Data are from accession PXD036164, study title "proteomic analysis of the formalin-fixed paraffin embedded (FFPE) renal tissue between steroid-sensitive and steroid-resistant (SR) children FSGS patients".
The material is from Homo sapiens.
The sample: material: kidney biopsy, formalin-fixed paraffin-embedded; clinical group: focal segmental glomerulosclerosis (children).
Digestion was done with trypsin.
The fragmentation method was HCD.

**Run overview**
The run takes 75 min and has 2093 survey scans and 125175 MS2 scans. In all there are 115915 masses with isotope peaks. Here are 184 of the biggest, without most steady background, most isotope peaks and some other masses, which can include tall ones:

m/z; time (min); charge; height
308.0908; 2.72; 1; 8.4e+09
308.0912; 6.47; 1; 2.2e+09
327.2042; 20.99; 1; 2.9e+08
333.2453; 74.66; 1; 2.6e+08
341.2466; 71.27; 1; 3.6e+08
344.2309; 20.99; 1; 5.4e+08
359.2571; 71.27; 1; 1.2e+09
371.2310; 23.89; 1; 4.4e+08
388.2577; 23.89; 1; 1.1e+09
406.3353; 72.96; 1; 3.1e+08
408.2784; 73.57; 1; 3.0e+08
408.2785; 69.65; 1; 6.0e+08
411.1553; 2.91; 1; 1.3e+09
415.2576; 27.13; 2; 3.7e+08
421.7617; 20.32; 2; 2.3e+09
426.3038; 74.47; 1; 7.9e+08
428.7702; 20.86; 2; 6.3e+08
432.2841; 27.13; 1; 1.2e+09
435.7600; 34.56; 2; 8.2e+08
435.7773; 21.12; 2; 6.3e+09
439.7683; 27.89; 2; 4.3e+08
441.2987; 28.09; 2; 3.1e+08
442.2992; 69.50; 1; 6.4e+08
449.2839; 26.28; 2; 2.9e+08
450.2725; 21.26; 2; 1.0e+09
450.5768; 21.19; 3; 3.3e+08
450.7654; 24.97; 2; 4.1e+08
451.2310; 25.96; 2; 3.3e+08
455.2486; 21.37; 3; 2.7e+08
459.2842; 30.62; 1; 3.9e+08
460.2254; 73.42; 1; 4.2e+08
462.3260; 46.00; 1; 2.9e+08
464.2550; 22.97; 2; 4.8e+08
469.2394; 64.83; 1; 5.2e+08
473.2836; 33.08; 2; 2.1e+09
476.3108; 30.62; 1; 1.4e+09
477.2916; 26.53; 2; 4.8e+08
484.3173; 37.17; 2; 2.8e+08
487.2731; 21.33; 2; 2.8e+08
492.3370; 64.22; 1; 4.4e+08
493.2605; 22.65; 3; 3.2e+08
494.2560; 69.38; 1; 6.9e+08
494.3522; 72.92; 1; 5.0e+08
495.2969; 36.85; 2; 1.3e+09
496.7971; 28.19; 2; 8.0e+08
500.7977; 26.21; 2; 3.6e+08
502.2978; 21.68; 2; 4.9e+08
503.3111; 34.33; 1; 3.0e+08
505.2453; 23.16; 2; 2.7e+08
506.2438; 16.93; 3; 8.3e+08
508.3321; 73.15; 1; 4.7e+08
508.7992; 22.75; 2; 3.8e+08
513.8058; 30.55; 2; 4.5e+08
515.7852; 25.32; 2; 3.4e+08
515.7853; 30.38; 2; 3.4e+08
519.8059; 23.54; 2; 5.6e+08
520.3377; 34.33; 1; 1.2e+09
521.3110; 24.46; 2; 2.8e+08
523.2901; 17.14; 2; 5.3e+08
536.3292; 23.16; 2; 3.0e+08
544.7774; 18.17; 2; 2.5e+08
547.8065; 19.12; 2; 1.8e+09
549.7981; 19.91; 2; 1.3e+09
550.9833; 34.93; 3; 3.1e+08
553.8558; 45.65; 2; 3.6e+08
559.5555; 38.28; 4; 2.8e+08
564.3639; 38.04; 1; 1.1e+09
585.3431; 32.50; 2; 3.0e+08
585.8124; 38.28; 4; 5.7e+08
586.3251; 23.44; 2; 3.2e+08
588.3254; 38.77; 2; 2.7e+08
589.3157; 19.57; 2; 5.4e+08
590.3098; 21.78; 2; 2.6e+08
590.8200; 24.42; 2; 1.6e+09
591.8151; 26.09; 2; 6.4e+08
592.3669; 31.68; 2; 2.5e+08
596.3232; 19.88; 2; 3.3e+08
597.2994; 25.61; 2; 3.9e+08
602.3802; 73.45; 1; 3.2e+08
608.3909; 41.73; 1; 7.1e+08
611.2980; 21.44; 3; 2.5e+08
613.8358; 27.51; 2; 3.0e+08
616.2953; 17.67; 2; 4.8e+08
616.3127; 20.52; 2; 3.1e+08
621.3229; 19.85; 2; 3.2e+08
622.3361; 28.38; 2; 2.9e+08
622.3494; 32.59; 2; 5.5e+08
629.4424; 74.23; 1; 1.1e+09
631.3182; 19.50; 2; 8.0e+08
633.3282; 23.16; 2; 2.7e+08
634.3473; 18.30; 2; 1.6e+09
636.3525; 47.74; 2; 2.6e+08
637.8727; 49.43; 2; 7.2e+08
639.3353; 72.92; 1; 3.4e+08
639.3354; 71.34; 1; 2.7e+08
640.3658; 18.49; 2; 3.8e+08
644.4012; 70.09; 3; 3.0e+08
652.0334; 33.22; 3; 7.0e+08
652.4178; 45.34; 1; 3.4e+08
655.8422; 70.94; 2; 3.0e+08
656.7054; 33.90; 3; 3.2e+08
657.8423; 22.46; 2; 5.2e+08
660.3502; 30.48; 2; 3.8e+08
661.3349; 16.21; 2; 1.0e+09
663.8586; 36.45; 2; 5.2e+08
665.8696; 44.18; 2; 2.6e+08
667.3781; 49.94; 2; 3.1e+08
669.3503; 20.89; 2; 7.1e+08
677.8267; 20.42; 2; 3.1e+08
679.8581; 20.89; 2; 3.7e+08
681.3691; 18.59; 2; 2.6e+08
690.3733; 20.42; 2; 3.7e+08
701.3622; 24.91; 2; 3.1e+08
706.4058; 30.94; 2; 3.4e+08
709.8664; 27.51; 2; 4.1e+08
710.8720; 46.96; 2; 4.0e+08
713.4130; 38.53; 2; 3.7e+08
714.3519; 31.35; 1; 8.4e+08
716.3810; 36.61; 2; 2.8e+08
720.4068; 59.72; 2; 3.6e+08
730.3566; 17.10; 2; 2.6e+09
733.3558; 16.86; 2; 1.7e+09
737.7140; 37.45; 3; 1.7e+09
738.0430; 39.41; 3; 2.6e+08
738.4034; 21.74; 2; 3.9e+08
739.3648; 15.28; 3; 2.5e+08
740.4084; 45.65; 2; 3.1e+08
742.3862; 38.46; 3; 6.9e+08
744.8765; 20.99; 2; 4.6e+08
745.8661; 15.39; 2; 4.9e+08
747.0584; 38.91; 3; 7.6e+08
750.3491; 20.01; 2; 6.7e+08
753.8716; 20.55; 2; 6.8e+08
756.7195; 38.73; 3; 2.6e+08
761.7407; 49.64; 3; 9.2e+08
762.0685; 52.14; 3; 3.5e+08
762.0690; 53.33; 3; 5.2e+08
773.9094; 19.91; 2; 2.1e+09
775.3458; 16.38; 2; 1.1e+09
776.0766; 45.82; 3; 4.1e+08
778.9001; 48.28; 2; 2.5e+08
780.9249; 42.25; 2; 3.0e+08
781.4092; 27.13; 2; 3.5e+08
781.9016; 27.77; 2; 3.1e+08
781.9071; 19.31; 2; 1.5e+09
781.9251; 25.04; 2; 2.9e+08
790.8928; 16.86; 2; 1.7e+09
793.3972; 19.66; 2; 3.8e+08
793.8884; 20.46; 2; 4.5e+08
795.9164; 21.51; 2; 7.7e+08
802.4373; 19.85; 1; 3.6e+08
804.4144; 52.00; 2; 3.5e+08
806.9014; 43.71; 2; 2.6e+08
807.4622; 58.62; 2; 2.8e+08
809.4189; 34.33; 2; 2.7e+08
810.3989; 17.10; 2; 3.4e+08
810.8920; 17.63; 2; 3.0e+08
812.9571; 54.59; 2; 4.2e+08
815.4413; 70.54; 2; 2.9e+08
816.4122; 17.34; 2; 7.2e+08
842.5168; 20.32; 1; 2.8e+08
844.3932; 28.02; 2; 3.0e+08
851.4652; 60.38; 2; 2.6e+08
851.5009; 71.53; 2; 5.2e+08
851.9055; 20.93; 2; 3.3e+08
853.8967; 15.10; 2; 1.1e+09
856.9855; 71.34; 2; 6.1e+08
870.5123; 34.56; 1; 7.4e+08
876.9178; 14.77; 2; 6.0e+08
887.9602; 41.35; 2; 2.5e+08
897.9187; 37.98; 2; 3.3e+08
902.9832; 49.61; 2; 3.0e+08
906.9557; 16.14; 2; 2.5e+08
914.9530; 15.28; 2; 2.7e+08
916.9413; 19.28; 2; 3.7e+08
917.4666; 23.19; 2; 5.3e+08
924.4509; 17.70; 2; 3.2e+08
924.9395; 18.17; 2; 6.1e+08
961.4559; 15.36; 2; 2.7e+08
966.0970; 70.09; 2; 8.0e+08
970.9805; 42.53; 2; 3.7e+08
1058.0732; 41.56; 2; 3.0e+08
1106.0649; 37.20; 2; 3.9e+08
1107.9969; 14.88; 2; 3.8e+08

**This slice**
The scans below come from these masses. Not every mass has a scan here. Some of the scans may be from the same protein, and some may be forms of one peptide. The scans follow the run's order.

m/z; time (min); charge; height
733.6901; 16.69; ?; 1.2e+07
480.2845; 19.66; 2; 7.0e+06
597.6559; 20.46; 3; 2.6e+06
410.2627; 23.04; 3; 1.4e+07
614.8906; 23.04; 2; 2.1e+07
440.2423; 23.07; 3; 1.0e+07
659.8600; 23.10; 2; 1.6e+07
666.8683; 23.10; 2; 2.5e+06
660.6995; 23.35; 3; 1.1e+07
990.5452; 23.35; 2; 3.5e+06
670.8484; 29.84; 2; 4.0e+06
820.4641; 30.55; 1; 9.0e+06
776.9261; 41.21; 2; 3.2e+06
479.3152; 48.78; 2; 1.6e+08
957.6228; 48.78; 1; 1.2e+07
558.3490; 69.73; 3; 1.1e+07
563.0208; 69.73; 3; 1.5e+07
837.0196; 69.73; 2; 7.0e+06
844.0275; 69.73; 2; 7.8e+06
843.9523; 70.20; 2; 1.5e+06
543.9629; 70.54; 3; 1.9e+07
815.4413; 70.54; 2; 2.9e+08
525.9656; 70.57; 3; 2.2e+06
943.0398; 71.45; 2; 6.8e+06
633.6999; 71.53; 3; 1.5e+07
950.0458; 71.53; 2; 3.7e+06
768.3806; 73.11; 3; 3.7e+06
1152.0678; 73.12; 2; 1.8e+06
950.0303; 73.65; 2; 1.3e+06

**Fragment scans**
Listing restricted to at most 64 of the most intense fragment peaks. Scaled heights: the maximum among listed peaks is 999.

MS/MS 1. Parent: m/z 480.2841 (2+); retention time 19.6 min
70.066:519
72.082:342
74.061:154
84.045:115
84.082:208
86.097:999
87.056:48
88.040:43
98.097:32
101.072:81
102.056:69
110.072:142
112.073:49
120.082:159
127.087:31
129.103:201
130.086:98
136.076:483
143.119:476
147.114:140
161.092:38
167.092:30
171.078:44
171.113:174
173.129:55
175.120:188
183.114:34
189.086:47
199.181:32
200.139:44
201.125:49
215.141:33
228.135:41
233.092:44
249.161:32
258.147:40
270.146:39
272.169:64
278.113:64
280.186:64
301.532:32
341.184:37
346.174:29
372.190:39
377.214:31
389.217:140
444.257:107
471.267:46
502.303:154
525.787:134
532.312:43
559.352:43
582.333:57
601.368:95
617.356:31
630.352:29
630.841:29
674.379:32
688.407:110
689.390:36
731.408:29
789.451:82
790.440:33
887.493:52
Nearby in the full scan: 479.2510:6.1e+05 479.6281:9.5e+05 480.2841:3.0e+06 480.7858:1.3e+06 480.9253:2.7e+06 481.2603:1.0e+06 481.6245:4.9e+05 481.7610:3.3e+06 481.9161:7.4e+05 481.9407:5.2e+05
Ion assignments:
* 147.11 = y1
* 389.22 = y3
* 502.30 = y4
* 601.37 = y5
* 688.41 = y6
* 789.45 = y7
* 171.11 = b2
* 129.10 = y1-18
* 130.09 = y1-17
* 258.15 = y2-17
* 372.19 = y3-17
* 341.18 = b4-18
* 143.12 = a2
* 200.14 = internal-IN-28
* 215.14 = internal-LT
* 228.14 = internal-IN
* 72.08 = Imm-V
* 74.06 = Imm-T
* 84.05 = Imm-Q-17
* 84.08 = Imm-K-17
* 86.10 = Imm-L/I
* 87.06 = Imm-N
* 101.07 = Imm-Q
Peptide call: GLTSVINQK, 0.99
Protein: L-lactate dehydrogenase B chain (LDHB, P07195)

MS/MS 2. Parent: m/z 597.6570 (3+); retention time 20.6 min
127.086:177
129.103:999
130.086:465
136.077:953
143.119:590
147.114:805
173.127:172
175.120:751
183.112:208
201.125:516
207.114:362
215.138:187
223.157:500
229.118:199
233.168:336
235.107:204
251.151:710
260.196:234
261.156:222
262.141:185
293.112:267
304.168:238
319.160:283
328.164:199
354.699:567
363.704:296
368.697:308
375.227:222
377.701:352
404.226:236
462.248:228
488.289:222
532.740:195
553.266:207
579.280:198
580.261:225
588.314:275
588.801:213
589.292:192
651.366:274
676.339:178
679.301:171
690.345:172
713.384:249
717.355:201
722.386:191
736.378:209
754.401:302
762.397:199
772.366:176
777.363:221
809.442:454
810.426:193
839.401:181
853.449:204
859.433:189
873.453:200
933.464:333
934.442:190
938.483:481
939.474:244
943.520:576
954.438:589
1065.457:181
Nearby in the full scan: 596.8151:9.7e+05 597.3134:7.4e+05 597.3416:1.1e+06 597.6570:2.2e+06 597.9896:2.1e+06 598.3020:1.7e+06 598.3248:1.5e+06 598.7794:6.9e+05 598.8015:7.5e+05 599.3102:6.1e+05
Ion assignments:
* 147.11 = y1
* 260.20 = y2
* 651.37 = y5
* 809.44 = y7
* 938.48 = y8
* 713.38 = y12^2+
* 229.12 = b2
* 328.16 = b5^2+
* 754.40 = b6
* 377.70 = b6^2+
* 853.45 = b7
* 129.10 = y1-18
* 130.09 = y1-17
* 319.16 = b5-18^2+
* 736.38 = b6-18
* 368.70 = b6-18^2+
* 201.13 = a2
* 488.29 = internal-K[Methyl]M[Oxidation]VV
* 136.08 = Imm-Y
Peptide call: EVHK[Methyl]M[Oxidation]VVESAYEVIK, 0.85
Protein: L-lactate dehydrogenase B chain (LDHB, P07195)

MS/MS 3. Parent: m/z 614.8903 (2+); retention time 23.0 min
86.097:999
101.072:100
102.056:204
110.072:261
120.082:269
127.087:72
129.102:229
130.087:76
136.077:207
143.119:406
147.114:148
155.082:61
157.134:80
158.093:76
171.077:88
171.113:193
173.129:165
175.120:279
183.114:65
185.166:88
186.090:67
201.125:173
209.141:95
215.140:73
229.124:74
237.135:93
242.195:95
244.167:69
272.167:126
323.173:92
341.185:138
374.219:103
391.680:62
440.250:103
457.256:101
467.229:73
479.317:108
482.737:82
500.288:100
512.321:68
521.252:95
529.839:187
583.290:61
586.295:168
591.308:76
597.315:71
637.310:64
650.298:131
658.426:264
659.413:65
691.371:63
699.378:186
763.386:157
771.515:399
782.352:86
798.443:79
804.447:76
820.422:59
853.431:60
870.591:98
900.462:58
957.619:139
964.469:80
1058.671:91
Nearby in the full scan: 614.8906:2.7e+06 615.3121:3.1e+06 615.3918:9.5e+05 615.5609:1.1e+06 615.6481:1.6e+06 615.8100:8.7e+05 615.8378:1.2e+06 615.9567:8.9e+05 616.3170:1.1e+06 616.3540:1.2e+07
Relative to scan 1, this peptide measures about 269.21 Da heavier. Shared peaks include scan 1's b2 and y1. Shifted by that mass: that scan's y3 to 658.43 (y5 here), y4 to 771.52 (y6 here), y5 to 870.59 (y7 here), y6 to 957.62 (y8 here), y7 to 1058.67 (y9 here).
Ion assignments:
* 147.11 = y1
* 658.43 = y5
* 771.52 = y6
* 870.59 = y7
* 957.62 = y8
* 479.32 = y8^2+
* 1058.67 = y9
* 529.84 = y9^2+
* 171.11 = b2
* 272.17 = b3
* 129.10 = y1-18
* 130.09 = y1-17
* 341.19 = b4-18
* 440.25 = b5-18
* 143.12 = a2
* 244.17 = a3
* 512.32 = internal-INQK[Dimethyl]
* 86.10 = Imm-L/I
* 101.07 = Imm-Q
Peptide call: GLTSVINQK[Dimethyl]LK, 0.85
Protein: L-lactate dehydrogenase B chain (LDHB, P07195)

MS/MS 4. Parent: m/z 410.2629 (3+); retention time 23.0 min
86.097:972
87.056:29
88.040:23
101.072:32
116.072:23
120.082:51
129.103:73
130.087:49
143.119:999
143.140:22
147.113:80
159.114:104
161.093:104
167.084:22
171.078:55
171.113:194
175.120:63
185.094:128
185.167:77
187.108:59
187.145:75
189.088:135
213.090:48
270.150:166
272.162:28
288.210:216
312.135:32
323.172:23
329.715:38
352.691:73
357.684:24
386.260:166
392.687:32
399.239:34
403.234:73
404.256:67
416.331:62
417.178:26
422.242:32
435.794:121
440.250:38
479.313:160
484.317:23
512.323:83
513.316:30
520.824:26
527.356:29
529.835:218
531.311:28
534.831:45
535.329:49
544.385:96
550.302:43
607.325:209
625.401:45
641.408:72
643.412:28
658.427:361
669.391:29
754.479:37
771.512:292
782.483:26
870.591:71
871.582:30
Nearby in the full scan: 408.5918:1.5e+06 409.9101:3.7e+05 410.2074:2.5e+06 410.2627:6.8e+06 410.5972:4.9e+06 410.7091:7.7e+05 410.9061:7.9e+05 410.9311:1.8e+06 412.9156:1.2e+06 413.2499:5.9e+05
The same neutral mass as scan 3, in a different charge state and at about the same time. Recurring here: that scan's b2, b3, y1, y5, y6, y7, y8^2+ and y9^2+.
Ion assignments:
* 147.11 = y1
* 416.33 = y3
* 544.39 = y4
* 658.43 = y5
* 329.72 = y5^2+
* 771.51 = y6
* 386.26 = y6^2+
* 870.59 = y7
* 435.79 = y7^2+
* 479.31 = y8^2+
* 529.84 = y9^2+
* 171.11 = b2
* 272.16 = b3
* 129.10 = y1-18
* 130.09 = y1-17
* 527.36 = y4-17
* 641.41 = y5-17
* 754.48 = y6-17
* 520.82 = y9-18^2+
* 440.25 = b5-18
* 143.12 = a2
* 404.26 = precursor-18^3+
* 159.11 = internal-SV-28
* 161.09 = internal-TS-28
* 171.08 = internal-TS-18
* 187.11 = internal-SV
* 189.09 = internal-TS
* 399.24 = internal-NQK[Dimethyl]
* 512.32 = internal-INQK[Dimethyl]
* 86.10 = Imm-L/I
* 87.06 = Imm-N
* 101.07 = Imm-Q
Peptide call: GLTSVINQK[Dimethyl]LK, 0.85
Protein: L-lactate dehydrogenase B chain (LDHB, P07195)

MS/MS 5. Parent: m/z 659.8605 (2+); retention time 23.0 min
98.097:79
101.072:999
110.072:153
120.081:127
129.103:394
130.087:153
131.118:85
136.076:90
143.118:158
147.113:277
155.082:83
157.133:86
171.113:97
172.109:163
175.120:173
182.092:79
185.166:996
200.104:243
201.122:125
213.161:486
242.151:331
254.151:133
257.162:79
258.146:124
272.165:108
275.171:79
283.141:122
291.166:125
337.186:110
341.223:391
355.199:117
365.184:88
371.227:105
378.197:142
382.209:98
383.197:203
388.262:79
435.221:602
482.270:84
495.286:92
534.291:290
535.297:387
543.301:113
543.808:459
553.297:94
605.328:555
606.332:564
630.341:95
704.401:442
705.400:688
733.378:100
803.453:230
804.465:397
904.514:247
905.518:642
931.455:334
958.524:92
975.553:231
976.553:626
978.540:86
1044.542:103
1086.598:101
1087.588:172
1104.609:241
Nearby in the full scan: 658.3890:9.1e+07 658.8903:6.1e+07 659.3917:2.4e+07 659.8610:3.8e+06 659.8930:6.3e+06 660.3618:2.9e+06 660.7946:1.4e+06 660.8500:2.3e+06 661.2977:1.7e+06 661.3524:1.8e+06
Ion assignments: none made
Peptide call: no confident match

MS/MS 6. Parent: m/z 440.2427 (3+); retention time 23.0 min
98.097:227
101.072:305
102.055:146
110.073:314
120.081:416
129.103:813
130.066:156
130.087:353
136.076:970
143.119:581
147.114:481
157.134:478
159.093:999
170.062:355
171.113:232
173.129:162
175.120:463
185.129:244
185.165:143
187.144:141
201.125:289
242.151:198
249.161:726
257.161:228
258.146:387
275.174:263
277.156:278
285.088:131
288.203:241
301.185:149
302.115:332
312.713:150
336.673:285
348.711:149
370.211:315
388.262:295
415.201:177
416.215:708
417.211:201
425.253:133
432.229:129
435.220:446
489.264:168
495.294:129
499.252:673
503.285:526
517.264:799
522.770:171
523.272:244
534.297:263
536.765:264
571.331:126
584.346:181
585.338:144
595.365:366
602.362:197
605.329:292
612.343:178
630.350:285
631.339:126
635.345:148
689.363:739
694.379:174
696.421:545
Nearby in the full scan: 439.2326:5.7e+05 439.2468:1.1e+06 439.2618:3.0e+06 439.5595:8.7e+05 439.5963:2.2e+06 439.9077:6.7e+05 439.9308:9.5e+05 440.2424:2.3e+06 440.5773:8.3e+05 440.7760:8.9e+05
Ion assignments:
* 147.11 = y1
* 275.17 = y2
* 388.26 = y3
* 503.29 = y4
* 689.36 = y5
* 301.19 = b3
* 416.22 = b4
* 517.26 = b5
* 630.35 = b6
* 522.77 = b9^2+
* 129.10 = y1-18
* 130.09 = y1-17
* 257.16 = y2-18
* 258.15 = y2-17
* 336.67 = y5-17^2+
* 536.77 = y9-17^2+
* 499.25 = b5-18
* 612.34 = b6-18
* 415.20 = internal-LWD
* 101.07 = Imm-Q
* 159.09 = Imm-W
Peptide call: K[Methyl]SADTLWDIQK, 0.90
Protein: L-lactate dehydrogenase B chain (LDHB, P07195)

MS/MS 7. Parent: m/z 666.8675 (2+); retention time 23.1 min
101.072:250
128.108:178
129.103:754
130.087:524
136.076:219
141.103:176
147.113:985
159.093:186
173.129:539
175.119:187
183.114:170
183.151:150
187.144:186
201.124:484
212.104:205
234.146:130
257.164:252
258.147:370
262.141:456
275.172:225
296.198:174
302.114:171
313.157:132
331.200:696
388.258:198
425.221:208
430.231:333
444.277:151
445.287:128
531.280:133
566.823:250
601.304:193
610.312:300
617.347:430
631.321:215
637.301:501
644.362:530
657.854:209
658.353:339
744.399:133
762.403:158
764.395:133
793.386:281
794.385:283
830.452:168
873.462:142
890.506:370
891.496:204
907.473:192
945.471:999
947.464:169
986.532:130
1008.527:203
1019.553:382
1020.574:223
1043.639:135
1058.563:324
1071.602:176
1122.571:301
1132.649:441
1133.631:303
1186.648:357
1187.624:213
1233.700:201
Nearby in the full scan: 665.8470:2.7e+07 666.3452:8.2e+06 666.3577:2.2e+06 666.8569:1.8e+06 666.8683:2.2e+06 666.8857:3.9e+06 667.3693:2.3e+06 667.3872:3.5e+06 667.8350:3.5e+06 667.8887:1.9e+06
Ion assignments: none made
Peptide call: unassigned

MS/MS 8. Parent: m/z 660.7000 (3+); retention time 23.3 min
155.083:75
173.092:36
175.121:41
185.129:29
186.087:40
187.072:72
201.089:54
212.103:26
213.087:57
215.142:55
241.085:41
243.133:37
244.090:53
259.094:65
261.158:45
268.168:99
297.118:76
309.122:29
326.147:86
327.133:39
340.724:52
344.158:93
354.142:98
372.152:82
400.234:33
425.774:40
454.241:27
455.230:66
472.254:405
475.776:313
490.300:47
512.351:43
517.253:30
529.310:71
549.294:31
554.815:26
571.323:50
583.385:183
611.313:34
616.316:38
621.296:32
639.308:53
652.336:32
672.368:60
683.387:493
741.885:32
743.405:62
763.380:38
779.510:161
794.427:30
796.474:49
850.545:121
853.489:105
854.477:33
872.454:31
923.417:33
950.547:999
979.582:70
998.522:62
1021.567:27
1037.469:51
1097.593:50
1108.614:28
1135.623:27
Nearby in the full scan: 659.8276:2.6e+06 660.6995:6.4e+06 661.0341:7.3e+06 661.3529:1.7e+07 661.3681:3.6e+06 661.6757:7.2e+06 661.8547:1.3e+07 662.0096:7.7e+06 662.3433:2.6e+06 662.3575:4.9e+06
Ion assignments:
* 261.16 = y2
* 472.25 = y4
* 571.32 = y5
* 672.37 = y6
* 743.41 = y7
* 872.45 = y8
* 512.35 = b4
* 583.39 = b5
* 340.72 = b6^2+
* 779.51 = b7
* 850.55 = b8
* 425.77 = b8^2+
* 979.58 = b9
* 490.30 = b9^2+
* 1108.61 = b10
* 554.82 = b10^2+
* 454.24 = y4-18
* 455.23 = y4-17
* 268.17 = b2-18
* 794.43 = b15-18^2+
* 326.15 = internal-PNN
Peptide call: EK[Dimethyl]LIAPVAEEEATVPNNK, 0.85
Protein: L-lactate dehydrogenase B chain (LDHB, P07195)

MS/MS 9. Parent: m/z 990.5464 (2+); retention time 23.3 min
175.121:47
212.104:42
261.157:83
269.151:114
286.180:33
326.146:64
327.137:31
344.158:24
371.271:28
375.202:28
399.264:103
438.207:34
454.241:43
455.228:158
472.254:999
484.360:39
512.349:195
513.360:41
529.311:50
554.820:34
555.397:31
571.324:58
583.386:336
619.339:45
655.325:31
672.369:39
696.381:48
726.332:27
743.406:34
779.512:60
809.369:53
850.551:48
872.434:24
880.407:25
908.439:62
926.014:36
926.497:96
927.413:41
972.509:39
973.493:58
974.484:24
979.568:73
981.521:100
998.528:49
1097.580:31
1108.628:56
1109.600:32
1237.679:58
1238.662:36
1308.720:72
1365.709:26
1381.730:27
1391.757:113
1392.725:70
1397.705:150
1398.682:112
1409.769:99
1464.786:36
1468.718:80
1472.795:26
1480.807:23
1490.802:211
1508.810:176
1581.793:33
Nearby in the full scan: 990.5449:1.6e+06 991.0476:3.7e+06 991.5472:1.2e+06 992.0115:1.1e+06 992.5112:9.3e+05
Same neutral mass as scan 8, in a different charge state and at about the same time. The peaks in common include that scan's b10, b10^2+, y2, y4, y5, y6, y7 and y8.
Ion assignments:
* 261.16 = y2
* 375.20 = y3
* 472.25 = y4
* 571.32 = y5
* 672.37 = y6
* 743.41 = y7
* 872.43 = y8
* 1397.71 = y13
* 1468.72 = y14
* 1581.79 = y15
* 926.01 = y17^2+
* 286.18 = b2
* 399.26 = b3
* 512.35 = b4
* 583.39 = b5
* 779.51 = b7
* 850.55 = b8
* 979.57 = b9
* 1108.63 = b10
* 554.82 = b10^2+
* 1237.68 = b11
* 619.34 = b11^2+
* 1308.72 = b12
* 1409.77 = b13
* 1508.81 = b14
* 454.24 = y4-18
* 455.23 = y4-17
* 269.15 = b2-17
* 1391.76 = b13-18
* 1392.73 = b13-17
* 696.38 = b13-18^2+
* 1490.80 = b14-18
* 371.27 = a3
* 981.52 = precursor-18^2+
* 212.10 = internal-PN
* 326.15 = internal-PNN
Peptide call: EK[Dimethyl]LIAPVAEEEATVPNNK, 0.90
Protein: L-lactate dehydrogenase B chain (LDHB, P07195)

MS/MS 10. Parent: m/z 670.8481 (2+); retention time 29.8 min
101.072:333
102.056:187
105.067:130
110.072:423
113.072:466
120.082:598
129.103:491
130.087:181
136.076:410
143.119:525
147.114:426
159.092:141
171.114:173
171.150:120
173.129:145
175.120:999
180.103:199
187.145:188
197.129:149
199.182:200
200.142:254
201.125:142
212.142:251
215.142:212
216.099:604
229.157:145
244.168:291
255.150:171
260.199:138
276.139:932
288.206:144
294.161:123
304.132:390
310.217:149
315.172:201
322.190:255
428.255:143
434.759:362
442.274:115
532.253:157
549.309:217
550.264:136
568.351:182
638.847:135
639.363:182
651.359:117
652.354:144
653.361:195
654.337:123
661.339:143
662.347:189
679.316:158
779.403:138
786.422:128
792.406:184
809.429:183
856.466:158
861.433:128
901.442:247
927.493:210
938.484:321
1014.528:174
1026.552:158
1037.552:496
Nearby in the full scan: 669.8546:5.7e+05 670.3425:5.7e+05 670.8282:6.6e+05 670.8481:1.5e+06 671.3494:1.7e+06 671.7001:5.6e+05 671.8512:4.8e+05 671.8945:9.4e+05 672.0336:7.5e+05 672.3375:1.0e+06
Compared with scan 2, this peptide measures about 450.27 Da lighter. The peaks in common include scan 2's y1, y2, y5, y7 and y8. Moved by the same mass: that scan's b6 to 304.13 (b2 here).
Ion assignments:
* 147.11 = y1
* 260.20 = y2
* 651.36 = y5
* 809.43 = y7
* 938.48 = y8
* 1037.55 = y9
* 304.13 = b2
* 532.25 = b4
* 129.10 = y1-18
* 130.09 = y1-17
* 792.41 = y7-17
* 276.14 = a2
* 638.85 = precursor-64^2+
* 102.06 = Imm-E
* 136.08 = Imm-Y
Peptide call: [Carbamidomethyl]-M[Oxidation]VVESAYEVIK, 0.60
Protein: L-lactate dehydrogenase B chain (LDHB, P07195), if the peptide is right

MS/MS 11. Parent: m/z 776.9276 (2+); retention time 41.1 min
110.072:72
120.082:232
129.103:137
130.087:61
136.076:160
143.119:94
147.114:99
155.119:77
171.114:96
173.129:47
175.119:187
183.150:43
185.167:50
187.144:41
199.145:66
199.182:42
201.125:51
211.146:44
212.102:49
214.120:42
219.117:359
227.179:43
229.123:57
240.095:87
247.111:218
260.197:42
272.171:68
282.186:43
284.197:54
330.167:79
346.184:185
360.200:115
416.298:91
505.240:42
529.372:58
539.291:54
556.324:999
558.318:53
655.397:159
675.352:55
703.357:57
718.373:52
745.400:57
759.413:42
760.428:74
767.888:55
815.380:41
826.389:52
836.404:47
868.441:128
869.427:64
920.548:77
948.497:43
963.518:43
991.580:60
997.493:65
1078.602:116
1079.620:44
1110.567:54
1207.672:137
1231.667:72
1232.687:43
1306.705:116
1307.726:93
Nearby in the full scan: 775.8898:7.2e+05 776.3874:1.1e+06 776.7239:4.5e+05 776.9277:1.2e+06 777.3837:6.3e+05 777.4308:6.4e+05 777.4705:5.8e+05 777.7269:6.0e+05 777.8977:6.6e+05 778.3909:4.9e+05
Ion assignments:
* 147.11 = y1
* 260.20 = y2
* 529.37 = y4
* 920.55 = y7
* 991.58 = y8
* 1078.60 = y9
* 1207.67 = y10
* 1306.71 = y11
* 247.11 = b2
* 346.18 = b3
* 129.10 = y1-18
* 130.09 = y1-17
* 219.12 = a2
* 136.08 = Imm-Y
Peptide call: M[Oxidation]VVESAYEVIK[Formyl]LK, 0.90
Protein: L-lactate dehydrogenase B chain (LDHB, P07195)

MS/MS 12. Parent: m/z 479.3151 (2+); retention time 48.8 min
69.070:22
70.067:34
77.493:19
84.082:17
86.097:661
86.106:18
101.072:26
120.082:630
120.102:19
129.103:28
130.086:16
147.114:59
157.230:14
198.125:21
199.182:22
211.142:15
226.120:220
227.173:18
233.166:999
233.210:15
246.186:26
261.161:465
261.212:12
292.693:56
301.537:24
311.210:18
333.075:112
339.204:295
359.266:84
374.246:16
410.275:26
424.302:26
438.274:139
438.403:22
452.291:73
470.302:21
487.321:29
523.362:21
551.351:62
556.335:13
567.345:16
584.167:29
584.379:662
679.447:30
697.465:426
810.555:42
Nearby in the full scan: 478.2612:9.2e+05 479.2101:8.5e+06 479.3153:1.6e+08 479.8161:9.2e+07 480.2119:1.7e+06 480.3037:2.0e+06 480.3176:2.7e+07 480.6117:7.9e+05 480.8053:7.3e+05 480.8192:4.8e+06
Ion assignments:
* 147.11 = y1
* 246.19 = y2
* 359.27 = y3
* 487.32 = y4
* 584.38 = y5
* 292.69 = y5^2+
* 697.47 = y6
* 810.56 = y7
* 261.16 = b2
* 374.25 = b3
* 129.10 = y1-18
* 130.09 = y1-17
* 233.17 = a2
* 470.30 = precursor-18^2+
* 198.13 = internal-PQ-28
* 226.12 = internal-PQ
* 339.20 = internal-IPQ
* 438.27 = internal-PQIV
* 452.29 = internal-IIPQ
* 70.07 = Imm-P
* 84.08 = Imm-K-17
* 86.10 = Imm-L/I
* 101.07 = Imm-Q
* 120.08 = Imm-F
Peptide call: FIIPQIVK, 0.99
Protein: L-lactate dehydrogenase B chain (LDHB, P07195)

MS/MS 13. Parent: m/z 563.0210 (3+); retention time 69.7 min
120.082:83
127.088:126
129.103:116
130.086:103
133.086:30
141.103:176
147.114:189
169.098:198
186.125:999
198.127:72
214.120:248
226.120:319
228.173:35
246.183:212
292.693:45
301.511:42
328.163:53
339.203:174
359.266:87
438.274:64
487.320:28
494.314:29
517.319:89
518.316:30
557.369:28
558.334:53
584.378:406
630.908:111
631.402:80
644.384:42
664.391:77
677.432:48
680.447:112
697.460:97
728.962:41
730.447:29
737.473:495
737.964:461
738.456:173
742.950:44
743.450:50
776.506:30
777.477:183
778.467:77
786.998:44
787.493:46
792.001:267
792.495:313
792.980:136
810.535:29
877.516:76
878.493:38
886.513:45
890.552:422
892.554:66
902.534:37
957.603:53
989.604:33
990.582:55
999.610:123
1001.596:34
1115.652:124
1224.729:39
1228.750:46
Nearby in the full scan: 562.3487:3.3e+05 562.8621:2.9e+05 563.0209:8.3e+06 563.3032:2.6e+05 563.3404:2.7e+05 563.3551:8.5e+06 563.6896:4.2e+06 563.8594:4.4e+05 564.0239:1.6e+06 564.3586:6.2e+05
Compared with scan 12, the neutral mass is about 729.43 Da heavier. Recurring here: scan 12's y1, y2, y3, y4, y5, y5^2+ and y6. Moved by the same mass: scan 12's b2 to 990.58 (b8 here).
Ion assignments:
* 147.11 = y1
* 246.18 = y2
* 359.27 = y3
* 487.32 = y4
* 584.38 = y5
* 292.69 = y5^2+
* 697.46 = y6
* 810.54 = y7
* 957.60 = y8
* 557.37 = y9^2+
* 630.91 = y10^2+
* 680.45 = y11^2+
* 737.47 = y12^2+
* 787.00 = y13^2+
* 214.12 = b2
* 328.16 = b3
* 990.58 = b8
* 129.10 = y1-18
* 130.09 = y1-17
* 228.17 = y2-18
* 728.96 = y12-17^2+
* 186.13 = a2
* 226.12 = internal-PQ
* 339.20 = internal-IPQ
* 438.27 = internal-PQIV
* 120.08 = Imm-F
* 787.49 = y13^2+ isotope
Peptide call: NVNVFK[Dimethyl]FIIPQIVK, 0.90
Protein: L-lactate dehydrogenase B chain (LDHB, P07195)

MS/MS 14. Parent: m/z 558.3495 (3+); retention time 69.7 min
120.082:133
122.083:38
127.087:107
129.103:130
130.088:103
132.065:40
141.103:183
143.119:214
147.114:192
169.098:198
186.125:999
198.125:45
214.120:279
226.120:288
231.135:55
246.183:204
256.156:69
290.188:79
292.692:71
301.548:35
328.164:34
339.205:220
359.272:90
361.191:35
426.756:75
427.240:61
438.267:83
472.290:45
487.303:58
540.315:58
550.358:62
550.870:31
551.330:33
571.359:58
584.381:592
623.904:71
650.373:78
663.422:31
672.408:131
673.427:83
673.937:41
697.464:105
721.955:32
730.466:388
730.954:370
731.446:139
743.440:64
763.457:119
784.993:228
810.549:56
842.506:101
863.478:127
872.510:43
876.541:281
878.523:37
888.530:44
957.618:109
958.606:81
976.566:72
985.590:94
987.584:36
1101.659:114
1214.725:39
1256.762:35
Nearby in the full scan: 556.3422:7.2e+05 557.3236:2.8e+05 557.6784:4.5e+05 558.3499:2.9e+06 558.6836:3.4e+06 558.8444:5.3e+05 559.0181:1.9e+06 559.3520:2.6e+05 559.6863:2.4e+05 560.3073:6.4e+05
Relative to scan 13, the neutral mass is about 14.01 Da lighter. The peaks in common include that scan's y1, y2, y3, y5, y5^2+, y6, y7 and y8. Shifted by that mass, divided by the ion's charge: that scan's b8 to 976.57, y10^2+ to 623.90, y12^2+ to 730.47.
Ion assignments:
* 147.11 = y1
* 246.18 = y2
* 359.27 = y3
* 584.38 = y5
* 292.69 = y5^2+
* 697.46 = y6
* 810.55 = y7
* 957.62 = y8
* 623.90 = y10^2+
* 730.47 = y12^2+
* 214.12 = b2
* 328.16 = b3
* 863.48 = b7
* 976.57 = b8
* 129.10 = y1-18
* 130.09 = y1-17
* 721.96 = y12-17^2+
* 186.13 = a2
* 198.13 = internal-PQ-28
* 226.12 = internal-PQ
* 290.19 = internal-FK[Methyl]
* 339.21 = internal-IPQ
* 361.19 = internal-NVF
* 120.08 = Imm-F
Peptide call: NVNVFK[Methyl]FIIPQIVK, 0.90
Protein: L-lactate dehydrogenase B chain (LDHB, P07195)

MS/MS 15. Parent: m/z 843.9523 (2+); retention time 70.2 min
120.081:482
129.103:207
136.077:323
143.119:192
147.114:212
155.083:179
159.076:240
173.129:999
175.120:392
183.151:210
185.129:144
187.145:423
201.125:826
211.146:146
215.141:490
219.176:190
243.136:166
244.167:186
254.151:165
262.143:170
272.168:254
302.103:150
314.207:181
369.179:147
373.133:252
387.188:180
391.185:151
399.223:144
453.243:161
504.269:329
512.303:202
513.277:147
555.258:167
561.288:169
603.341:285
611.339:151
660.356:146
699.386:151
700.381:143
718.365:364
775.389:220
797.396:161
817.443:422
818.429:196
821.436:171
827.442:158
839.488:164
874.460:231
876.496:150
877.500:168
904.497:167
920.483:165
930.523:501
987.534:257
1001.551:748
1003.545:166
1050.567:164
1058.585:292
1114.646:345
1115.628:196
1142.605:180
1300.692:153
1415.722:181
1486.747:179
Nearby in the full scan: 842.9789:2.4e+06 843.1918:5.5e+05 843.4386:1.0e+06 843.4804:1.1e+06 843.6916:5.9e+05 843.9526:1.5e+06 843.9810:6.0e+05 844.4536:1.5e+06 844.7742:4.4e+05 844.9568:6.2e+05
Ion assignments:
* 147.11 = y1
* 262.14 = y2
* 391.19 = y3
* 504.27 = y4
* 603.34 = y5
* 718.37 = y6
* 817.44 = y7
* 930.52 = y8
* 1001.55 = y9
* 1114.65 = y10
* 1300.69 = y11
* 1415.72 = y12
* 1486.75 = y13
* 201.13 = b2
* 387.19 = b4
* 129.10 = y1-18
* 254.15 = b3-18
* 369.18 = b4-18
* 173.13 = a2
* 244.17 = a3
* 185.13 = internal-LA
* 215.14 = internal-LE-28
* 243.14 = internal-LE
* 302.10 = internal-DE[Carbamidomethyl]
* 399.22 = internal-ALVD
Peptide call: SLADE[Carbamidomethyl]LALVDVLEDK, 0.90
Protein: L-lactate dehydrogenase B chain (LDHB, P07195)

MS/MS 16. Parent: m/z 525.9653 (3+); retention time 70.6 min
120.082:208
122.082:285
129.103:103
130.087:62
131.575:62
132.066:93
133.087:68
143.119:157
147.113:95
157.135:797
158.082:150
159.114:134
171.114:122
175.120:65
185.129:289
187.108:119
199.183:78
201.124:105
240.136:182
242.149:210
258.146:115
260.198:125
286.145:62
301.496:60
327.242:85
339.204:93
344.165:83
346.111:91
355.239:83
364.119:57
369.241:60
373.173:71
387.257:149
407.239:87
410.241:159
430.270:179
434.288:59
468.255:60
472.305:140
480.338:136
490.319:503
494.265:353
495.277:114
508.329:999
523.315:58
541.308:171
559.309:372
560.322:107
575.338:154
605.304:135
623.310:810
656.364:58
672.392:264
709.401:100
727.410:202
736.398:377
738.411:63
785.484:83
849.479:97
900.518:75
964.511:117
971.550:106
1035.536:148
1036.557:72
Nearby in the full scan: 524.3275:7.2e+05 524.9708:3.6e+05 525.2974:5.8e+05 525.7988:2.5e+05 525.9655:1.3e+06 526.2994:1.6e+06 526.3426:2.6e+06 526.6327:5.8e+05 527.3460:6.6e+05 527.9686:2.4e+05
Ion assignments:
* 147.11 = y1
* 260.20 = y2
* 407.24 = y3
* 494.27 = y4
* 623.31 = y5
* 736.40 = y6
* 849.48 = y7
* 964.51 = y8
* 1035.54 = y9
* 185.13 = b2
* 242.15 = b3
* 355.24 = b4
* 727.41 = b8
* 129.10 = y1-18
* 130.09 = y1-17
* 430.27 = y4-64
* 559.31 = y5-64
* 605.30 = y5-18
* 672.39 = y6-64
* 785.48 = y7-64
* 971.55 = y9-64
* 523.32 = b6-18
* 709.40 = b8-18
* 157.14 = a2
* 327.24 = a4
* 240.14 = internal-GLS-18
* 258.15 = internal-GLS
* 346.11 = internal-ESM[Oxidation]-18
* 364.12 = internal-ESM[Oxidation]
* 373.17 = internal-SVAD
Peptide call: AIGLSVADLIESM[Oxidation]LK, 0.99
Protein: L-lactate dehydrogenase B chain (LDHB, P07195)

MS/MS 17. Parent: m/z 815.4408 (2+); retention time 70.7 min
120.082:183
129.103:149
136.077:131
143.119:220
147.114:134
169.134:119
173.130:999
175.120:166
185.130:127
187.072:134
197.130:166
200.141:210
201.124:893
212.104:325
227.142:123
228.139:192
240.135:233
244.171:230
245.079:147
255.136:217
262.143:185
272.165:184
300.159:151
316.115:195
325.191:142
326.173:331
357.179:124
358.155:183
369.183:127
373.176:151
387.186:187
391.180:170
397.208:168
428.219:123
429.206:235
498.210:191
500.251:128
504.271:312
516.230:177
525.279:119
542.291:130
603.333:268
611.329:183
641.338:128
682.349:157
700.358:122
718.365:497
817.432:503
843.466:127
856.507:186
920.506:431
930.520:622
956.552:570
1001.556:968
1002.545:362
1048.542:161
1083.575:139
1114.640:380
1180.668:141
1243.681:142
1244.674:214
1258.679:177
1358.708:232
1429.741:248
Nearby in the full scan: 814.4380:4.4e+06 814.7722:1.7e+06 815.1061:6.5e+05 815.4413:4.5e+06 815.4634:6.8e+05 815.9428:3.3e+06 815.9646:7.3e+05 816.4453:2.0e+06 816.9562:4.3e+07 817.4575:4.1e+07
Against scan 15, this peptide measures about 57.02 Da lighter. The peaks in common include that scan's y3, y4, y5, y6, y7, y8, y9 and y10. Shifted by that mass: that scan's y11 to 1243.68, y12 to 1358.71, y13 to 1429.74.
Ion assignments:
* 147.11 = y1
* 262.14 = y2
* 391.18 = y3
* 504.27 = y4
* 603.33 = y5
* 718.37 = y6
* 817.43 = y7
* 930.52 = y8
* 1001.56 = y9
* 1114.64 = y10
* 1243.68 = y11
* 1358.71 = y12
* 1429.74 = y13
* 201.12 = b2
* 272.17 = b3
* 387.19 = b4
* 516.23 = b5
* 700.36 = b7
* 129.10 = y1-18
* 373.18 = y3-18
* 369.18 = b4-18
* 498.21 = b5-18
* 682.35 = b7-18
* 173.13 = a2
* 185.13 = internal-LA
* 187.07 = internal-AD
* 245.08 = internal-DE
* 300.16 = internal-LAD
* 316.12 = internal-ADE
* 1244.67 = y11 isotope
Peptide call: SLADELALVDVLEDK, 0.99
Protein: L-lactate dehydrogenase B chain (LDHB, P07195)

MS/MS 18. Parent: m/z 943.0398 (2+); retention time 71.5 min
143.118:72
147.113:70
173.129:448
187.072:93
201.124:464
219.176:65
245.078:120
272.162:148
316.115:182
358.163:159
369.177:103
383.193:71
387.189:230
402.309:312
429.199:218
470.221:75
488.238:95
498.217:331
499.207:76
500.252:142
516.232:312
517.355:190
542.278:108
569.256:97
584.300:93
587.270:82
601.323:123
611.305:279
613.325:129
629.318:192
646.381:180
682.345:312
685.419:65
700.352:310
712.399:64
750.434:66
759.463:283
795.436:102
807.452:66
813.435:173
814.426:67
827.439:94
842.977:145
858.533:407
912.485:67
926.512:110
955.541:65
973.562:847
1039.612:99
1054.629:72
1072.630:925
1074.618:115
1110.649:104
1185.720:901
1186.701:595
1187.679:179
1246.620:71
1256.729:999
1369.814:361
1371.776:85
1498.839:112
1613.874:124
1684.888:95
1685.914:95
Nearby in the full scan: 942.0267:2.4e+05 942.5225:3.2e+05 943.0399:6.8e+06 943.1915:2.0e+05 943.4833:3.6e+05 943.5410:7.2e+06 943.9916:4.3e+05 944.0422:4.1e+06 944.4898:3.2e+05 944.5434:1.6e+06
Against scan 15, this peptide measures about 198.17 Da heavier. Shared peaks include scan 15's b2, b4 and y1.
Ion assignments:
* 147.11 = y1
* 402.31 = y3
* 646.38 = y5
* 759.46 = y6
* 858.53 = y7
* 973.56 = y8
* 1072.63 = y9
* 1185.72 = y10
* 685.42 = y12^2+
* 807.45 = y14^2+
* 842.98 = y15^2+
* 201.12 = b2
* 272.16 = b3
* 387.19 = b4
* 516.23 = b5
* 629.32 = b6
* 700.35 = b7
* 813.44 = b8
* 955.54 = y8-18
* 1054.63 = y9-18
* 369.18 = b4-18
* 498.22 = b5-18
* 611.31 = b6-18
* 682.35 = b7-18
* 795.44 = b8-18
* 173.13 = a2
* 488.24 = a5
* 601.32 = a6
* 187.07 = internal-AD
* 245.08 = internal-DE
* 316.12 = internal-ADE
* 358.16 = internal-DEL
* 429.20 = internal-LADE
Peptide call: SLADELALVDVLEDK[Methyl]LK, 0.80; or SLADELALVDVLEDKLK[Methyl], 0.05
The peaks do not settle the modification site.
Protein: L-lactate dehydrogenase B chain (LDHB, P07195)

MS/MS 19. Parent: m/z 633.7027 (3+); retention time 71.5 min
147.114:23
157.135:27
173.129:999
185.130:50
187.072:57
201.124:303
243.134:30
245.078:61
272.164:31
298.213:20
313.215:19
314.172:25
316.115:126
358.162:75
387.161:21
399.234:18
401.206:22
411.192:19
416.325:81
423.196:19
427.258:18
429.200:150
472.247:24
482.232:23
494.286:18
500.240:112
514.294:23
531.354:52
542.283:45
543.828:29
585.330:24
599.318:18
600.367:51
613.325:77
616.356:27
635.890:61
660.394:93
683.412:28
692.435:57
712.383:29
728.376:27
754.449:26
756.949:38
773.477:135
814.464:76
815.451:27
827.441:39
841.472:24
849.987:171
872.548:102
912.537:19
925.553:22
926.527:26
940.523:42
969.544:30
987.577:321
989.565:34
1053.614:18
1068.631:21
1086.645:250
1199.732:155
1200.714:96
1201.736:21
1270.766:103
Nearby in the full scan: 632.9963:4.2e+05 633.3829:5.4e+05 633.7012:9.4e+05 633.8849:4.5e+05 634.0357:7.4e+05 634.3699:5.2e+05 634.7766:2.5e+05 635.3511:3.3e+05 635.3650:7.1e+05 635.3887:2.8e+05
Against scan 17, this peptide measures about 269.22 Da heavier. Recurring here: that scan's b2, b3 and y1. Moved by the same mass: that scan's y2 to 531.35 (y4 here), y3 to 660.39 (y5 here), y4 to 773.48 (y6 here), y5 to 872.55 (y7 here), y6 to 987.58 (y8 here).
Ion assignments:
* 147.11 = y1
* 416.33 = y3
* 531.35 = y4
* 660.39 = y5
* 773.48 = y6
* 872.55 = y7
* 987.58 = y8
* 494.29 = y8^2+
* 1086.65 = y9
* 543.83 = y9^2+
* 1199.73 = y10
* 600.37 = y10^2+
* 1270.77 = y11
* 635.89 = y11^2+
* 692.44 = y12^2+
* 756.95 = y13^2+
* 814.46 = y14^2+
* 849.99 = y15^2+
* 201.12 = b2
* 272.16 = b3
* 1068.63 = y9-18
* 841.47 = y15-17^2+
* 173.13 = a2
* 157.14 = internal-LA-28
* 185.13 = internal-LA
* 187.07 = internal-AD
* 243.13 = internal-EL
* 245.08 = internal-DE
* 298.21 = internal-LAL
* 314.17 = internal-ELA
* 316.12 = internal-ADE
* 358.16 = internal-DEL
* 401.21 = internal-EDK[Dimethyl]
* 427.26 = internal-ELAL
* 429.20 = internal-LADE
Peptide call: SLADELALVDVLEDK[Dimethyl]LK, 0.85; or SLADELALVDVLEDKLK[Dimethyl], 0.05
The peaks do not settle the modification site.
Protein: L-lactate dehydrogenase B chain (LDHB, P07195)

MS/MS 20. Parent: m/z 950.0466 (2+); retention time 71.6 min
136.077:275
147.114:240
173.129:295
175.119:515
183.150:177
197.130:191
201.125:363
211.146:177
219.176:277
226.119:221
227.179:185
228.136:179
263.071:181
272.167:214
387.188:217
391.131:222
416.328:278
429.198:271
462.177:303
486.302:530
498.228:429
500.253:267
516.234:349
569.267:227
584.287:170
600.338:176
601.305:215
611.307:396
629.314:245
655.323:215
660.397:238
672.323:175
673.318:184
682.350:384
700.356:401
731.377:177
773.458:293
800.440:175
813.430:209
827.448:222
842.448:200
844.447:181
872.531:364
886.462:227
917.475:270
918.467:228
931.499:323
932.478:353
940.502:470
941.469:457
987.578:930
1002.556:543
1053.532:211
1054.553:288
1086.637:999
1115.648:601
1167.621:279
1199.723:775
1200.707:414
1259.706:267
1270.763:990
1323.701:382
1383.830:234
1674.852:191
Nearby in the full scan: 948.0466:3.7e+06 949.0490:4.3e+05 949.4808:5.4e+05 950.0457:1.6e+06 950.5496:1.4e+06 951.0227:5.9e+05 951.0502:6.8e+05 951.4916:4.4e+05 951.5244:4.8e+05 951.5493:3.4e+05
Same neutral mass as scan 19, in a different charge state and at about the same time. Shared peaks include scan 19's y1, y3, y5, y7, y8, y9, y10 and y11.
Ion assignments:
* 147.11 = y1
* 416.33 = y3
* 660.40 = y5
* 872.53 = y7
* 987.58 = y8
* 1086.64 = y9
* 1199.72 = y10
* 1270.76 = y11
* 1383.83 = y12
* 201.13 = b2
* 387.19 = b4
* 516.23 = b5
* 629.31 = b6
* 700.36 = b7
* 813.43 = b8
* 498.23 = b5-18
* 611.31 = b6-18
* 682.35 = b7-18
* 173.13 = a2
* 429.20 = internal-LADE
Peptide call: SLADELALVDVLEDK[Dimethyl]LK, 0.85
Protein: L-lactate dehydrogenase B chain (LDHB, P07195)

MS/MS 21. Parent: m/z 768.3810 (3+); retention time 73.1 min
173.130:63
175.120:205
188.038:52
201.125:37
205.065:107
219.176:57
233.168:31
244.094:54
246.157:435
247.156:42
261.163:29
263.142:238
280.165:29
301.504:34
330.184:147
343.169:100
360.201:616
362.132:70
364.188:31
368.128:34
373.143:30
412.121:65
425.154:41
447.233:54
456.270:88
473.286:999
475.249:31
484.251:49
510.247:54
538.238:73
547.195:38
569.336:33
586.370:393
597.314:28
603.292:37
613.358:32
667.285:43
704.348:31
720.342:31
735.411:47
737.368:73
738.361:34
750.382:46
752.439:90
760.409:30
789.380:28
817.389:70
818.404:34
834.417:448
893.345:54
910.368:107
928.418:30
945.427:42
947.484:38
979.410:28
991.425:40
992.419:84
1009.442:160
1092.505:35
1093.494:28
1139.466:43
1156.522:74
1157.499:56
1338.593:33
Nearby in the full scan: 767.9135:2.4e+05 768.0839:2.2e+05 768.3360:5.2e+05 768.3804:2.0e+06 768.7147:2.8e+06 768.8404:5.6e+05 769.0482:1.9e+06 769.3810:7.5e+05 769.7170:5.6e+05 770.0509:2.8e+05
Ion assignments:
* 175.12 = y1
* 246.16 = y2
* 360.20 = y3
* 473.29 = y4
* 586.37 = y5
* 737.37 = y6
* 834.42 = y7
* 205.07 = b2
* 368.13 = b3
* 425.15 = b4
* 538.24 = b5
* 667.29 = b6
* 910.37 = b8
* 1009.44 = b9
* 343.17 = y3-17
* 569.34 = y5-17
* 720.34 = y6-17
* 817.39 = y7-17
* 893.35 = b8-17
* 991.43 = b9-18
* 992.42 = b9-17
* 1092.51 = b10-64
* 1139.47 = b10-17
* 1338.59 = b12-18
* 173.13 = internal-LS-28
* 201.13 = internal-LS
* 233.17 = internal-FL-28
* 244.09 = internal-EN
* 261.16 = internal-FL
Peptide call: GM[Oxidation]YGIENEVFLSLPC[Trioxidation]ILNAR, 0.90
Protein: L-lactate dehydrogenase B chain (LDHB, P07195)

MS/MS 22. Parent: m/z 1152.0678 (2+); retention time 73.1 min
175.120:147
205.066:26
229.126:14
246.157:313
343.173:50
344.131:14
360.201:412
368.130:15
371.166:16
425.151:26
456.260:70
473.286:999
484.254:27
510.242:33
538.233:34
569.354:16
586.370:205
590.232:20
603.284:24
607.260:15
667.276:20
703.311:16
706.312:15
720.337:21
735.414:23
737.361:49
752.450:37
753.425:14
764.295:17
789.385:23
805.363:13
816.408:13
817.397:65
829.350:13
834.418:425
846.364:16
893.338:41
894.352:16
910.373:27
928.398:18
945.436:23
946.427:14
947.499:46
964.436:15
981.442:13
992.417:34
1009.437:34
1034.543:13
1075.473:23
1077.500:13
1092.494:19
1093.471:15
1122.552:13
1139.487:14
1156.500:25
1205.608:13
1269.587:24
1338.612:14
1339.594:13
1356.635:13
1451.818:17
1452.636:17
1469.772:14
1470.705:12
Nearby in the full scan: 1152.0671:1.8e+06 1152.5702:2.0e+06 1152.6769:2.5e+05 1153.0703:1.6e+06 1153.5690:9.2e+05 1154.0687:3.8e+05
Same neutral mass as scan 21, in a different charge state and at about the same time. Shared peaks include scan 21's b9, y1, y2, y3, y4, y5, y6 and y7.
Ion assignments:
* 175.12 = y1
* 246.16 = y2
* 360.20 = y3
* 473.29 = y4
* 586.37 = y5
* 737.36 = y6
* 834.42 = y7
* 947.50 = y8
* 1034.54 = y9
* 205.07 = b2
* 368.13 = b3
* 425.15 = b4
* 538.23 = b5
* 667.28 = b6
* 910.37 = b8
* 1009.44 = b9
* 1156.50 = b10
* 1269.59 = b11
* 1356.64 = b12
* 343.17 = y3-17
* 456.26 = y4-17
* 720.34 = y6-17
* 817.40 = y7-17
* 603.28 = b6-64
* 764.30 = b7-17
* 846.36 = b8-64
* 893.34 = b8-17
* 945.44 = b9-64
* 992.42 = b9-17
* 1139.49 = b10-17
* 1338.61 = b12-18
* 1339.59 = b12-17
* 510.24 = a5
* 981.44 = a9
Peptide call: GM[Oxidation]YGIENEVFLSLPC[Trioxidation]ILNAR, 0.90
Protein: L-lactate dehydrogenase B chain (LDHB, P07195)

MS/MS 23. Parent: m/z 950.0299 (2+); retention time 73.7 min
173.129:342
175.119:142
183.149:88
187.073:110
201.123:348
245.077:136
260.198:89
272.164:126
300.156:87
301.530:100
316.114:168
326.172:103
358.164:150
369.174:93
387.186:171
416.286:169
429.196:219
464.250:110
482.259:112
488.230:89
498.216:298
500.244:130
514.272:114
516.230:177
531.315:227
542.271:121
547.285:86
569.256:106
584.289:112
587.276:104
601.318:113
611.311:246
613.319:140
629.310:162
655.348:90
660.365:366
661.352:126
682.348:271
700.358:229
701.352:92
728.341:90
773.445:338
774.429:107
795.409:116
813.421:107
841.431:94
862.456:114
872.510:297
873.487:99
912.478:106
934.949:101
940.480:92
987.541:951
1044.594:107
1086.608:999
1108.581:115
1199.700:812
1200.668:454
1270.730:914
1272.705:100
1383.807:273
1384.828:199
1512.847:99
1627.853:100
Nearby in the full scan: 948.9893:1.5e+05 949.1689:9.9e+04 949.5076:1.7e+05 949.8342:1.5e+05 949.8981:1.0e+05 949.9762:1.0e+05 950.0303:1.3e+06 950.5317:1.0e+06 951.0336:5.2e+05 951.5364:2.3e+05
The same precursor as scan 20, but 2 min later. A modification may sit on another residue here, which would move the fragments between the two sites. Recurring here: that scan's b2, b4, b5, b6, b7, b8, y10 and y12.
Ion assignments:
* 260.20 = y2
* 416.29 = y3
* 531.32 = y4
* 660.37 = y5
* 773.45 = y6
* 872.51 = y7
* 987.54 = y8
* 1086.61 = y9
* 1199.70 = y10
* 1270.73 = y11
* 1383.81 = y12
* 1512.85 = y13
* 1627.85 = y14
* 201.12 = b2
* 272.16 = b3
* 387.19 = b4
* 516.23 = b5
* 629.31 = b6
* 700.36 = b7
* 813.42 = b8
* 369.17 = b4-18
* 498.22 = b5-18
* 611.31 = b6-18
* 682.35 = b7-18
* 1108.58 = b11-18
* 173.13 = a2
* 601.32 = a6
* 187.07 = internal-AD
* 245.08 = internal-DE
* 300.16 = internal-LAD
* 316.11 = internal-ADE
* 358.16 = internal-DEL
* 429.20 = internal-LADE
Peptide call: SLADELALVDVLEDK[Formyl]LK, 0.90
Protein: L-lactate dehydrogenase B chain (LDHB, P07195)

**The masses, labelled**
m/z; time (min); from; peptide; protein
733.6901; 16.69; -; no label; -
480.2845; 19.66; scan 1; GLTSVINQK; LDHB
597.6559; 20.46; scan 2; EVHK[Methyl]M[Oxidation]VVESAYEVIK; LDHB
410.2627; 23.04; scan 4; GLTSVINQK[Dimethyl]LK; LDHB
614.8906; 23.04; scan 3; GLTSVINQK[Dimethyl]LK; LDHB
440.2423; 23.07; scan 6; K[Methyl]SADTLWDIQK; LDHB
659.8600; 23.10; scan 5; no label; -
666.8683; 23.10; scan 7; no label; -
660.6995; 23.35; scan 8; EK[Dimethyl]LIAPVAEEEATVPNNK; LDHB
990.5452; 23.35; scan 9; EK[Dimethyl]LIAPVAEEEATVPNNK; LDHB
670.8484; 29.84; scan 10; [Carbamidomethyl]-M[Oxidation]VVESAYEVIK (uncertain); LDHB, if the peptide is right
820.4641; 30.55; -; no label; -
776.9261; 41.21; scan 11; M[Oxidation]VVESAYEVIK[Formyl]LK; LDHB
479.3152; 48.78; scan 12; FIIPQIVK; LDHB
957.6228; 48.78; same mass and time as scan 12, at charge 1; FIIPQIVK; LDHB
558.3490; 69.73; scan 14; NVNVFK[Methyl]FIIPQIVK; LDHB
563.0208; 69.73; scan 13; NVNVFK[Dimethyl]FIIPQIVK; LDHB
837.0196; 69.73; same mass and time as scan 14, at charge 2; NVNVFK[Methyl]FIIPQIVK; LDHB
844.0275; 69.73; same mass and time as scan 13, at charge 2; NVNVFK[Dimethyl]FIIPQIVK; LDHB
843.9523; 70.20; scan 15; SLADE[Carbamidomethyl]LALVDVLEDK; LDHB
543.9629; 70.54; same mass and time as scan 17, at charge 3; SLADELALVDVLEDK; LDHB
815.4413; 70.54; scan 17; SLADELALVDVLEDK; LDHB
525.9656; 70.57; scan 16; AIGLSVADLIESM[Oxidation]LK; LDHB
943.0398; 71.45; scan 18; SLADELALVDVLEDK[Methyl]LK (site uncertain); LDHB
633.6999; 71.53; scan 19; SLADELALVDVLEDK[Dimethyl]LK (site uncertain); LDHB
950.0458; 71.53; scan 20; SLADELALVDVLEDK[Dimethyl]LK; LDHB
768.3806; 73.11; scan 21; GM[Oxidation]YGIENEVFLSLPC[Trioxidation]ILNAR; LDHB
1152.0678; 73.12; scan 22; GM[Oxidation]YGIENEVFLSLPC[Trioxidation]ILNAR; LDHB
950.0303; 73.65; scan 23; SLADELALVDVLEDK[Formyl]LK; LDHB

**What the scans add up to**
- Scans 1, 2, 3, 4, 6, 8, 9, 11, 12, 13, 14, 15, 16, 17, 18, 19, 20, 21, 22 and 23: 12 peptides of L-lactate dehydrogenase B chain (LDHB, P07195). These scans cover residues 6-23, 44-60, 114-127, 230-246, 252-266, 280-310 and 319-329 of its 334 residues. Scan 10 may belong here too.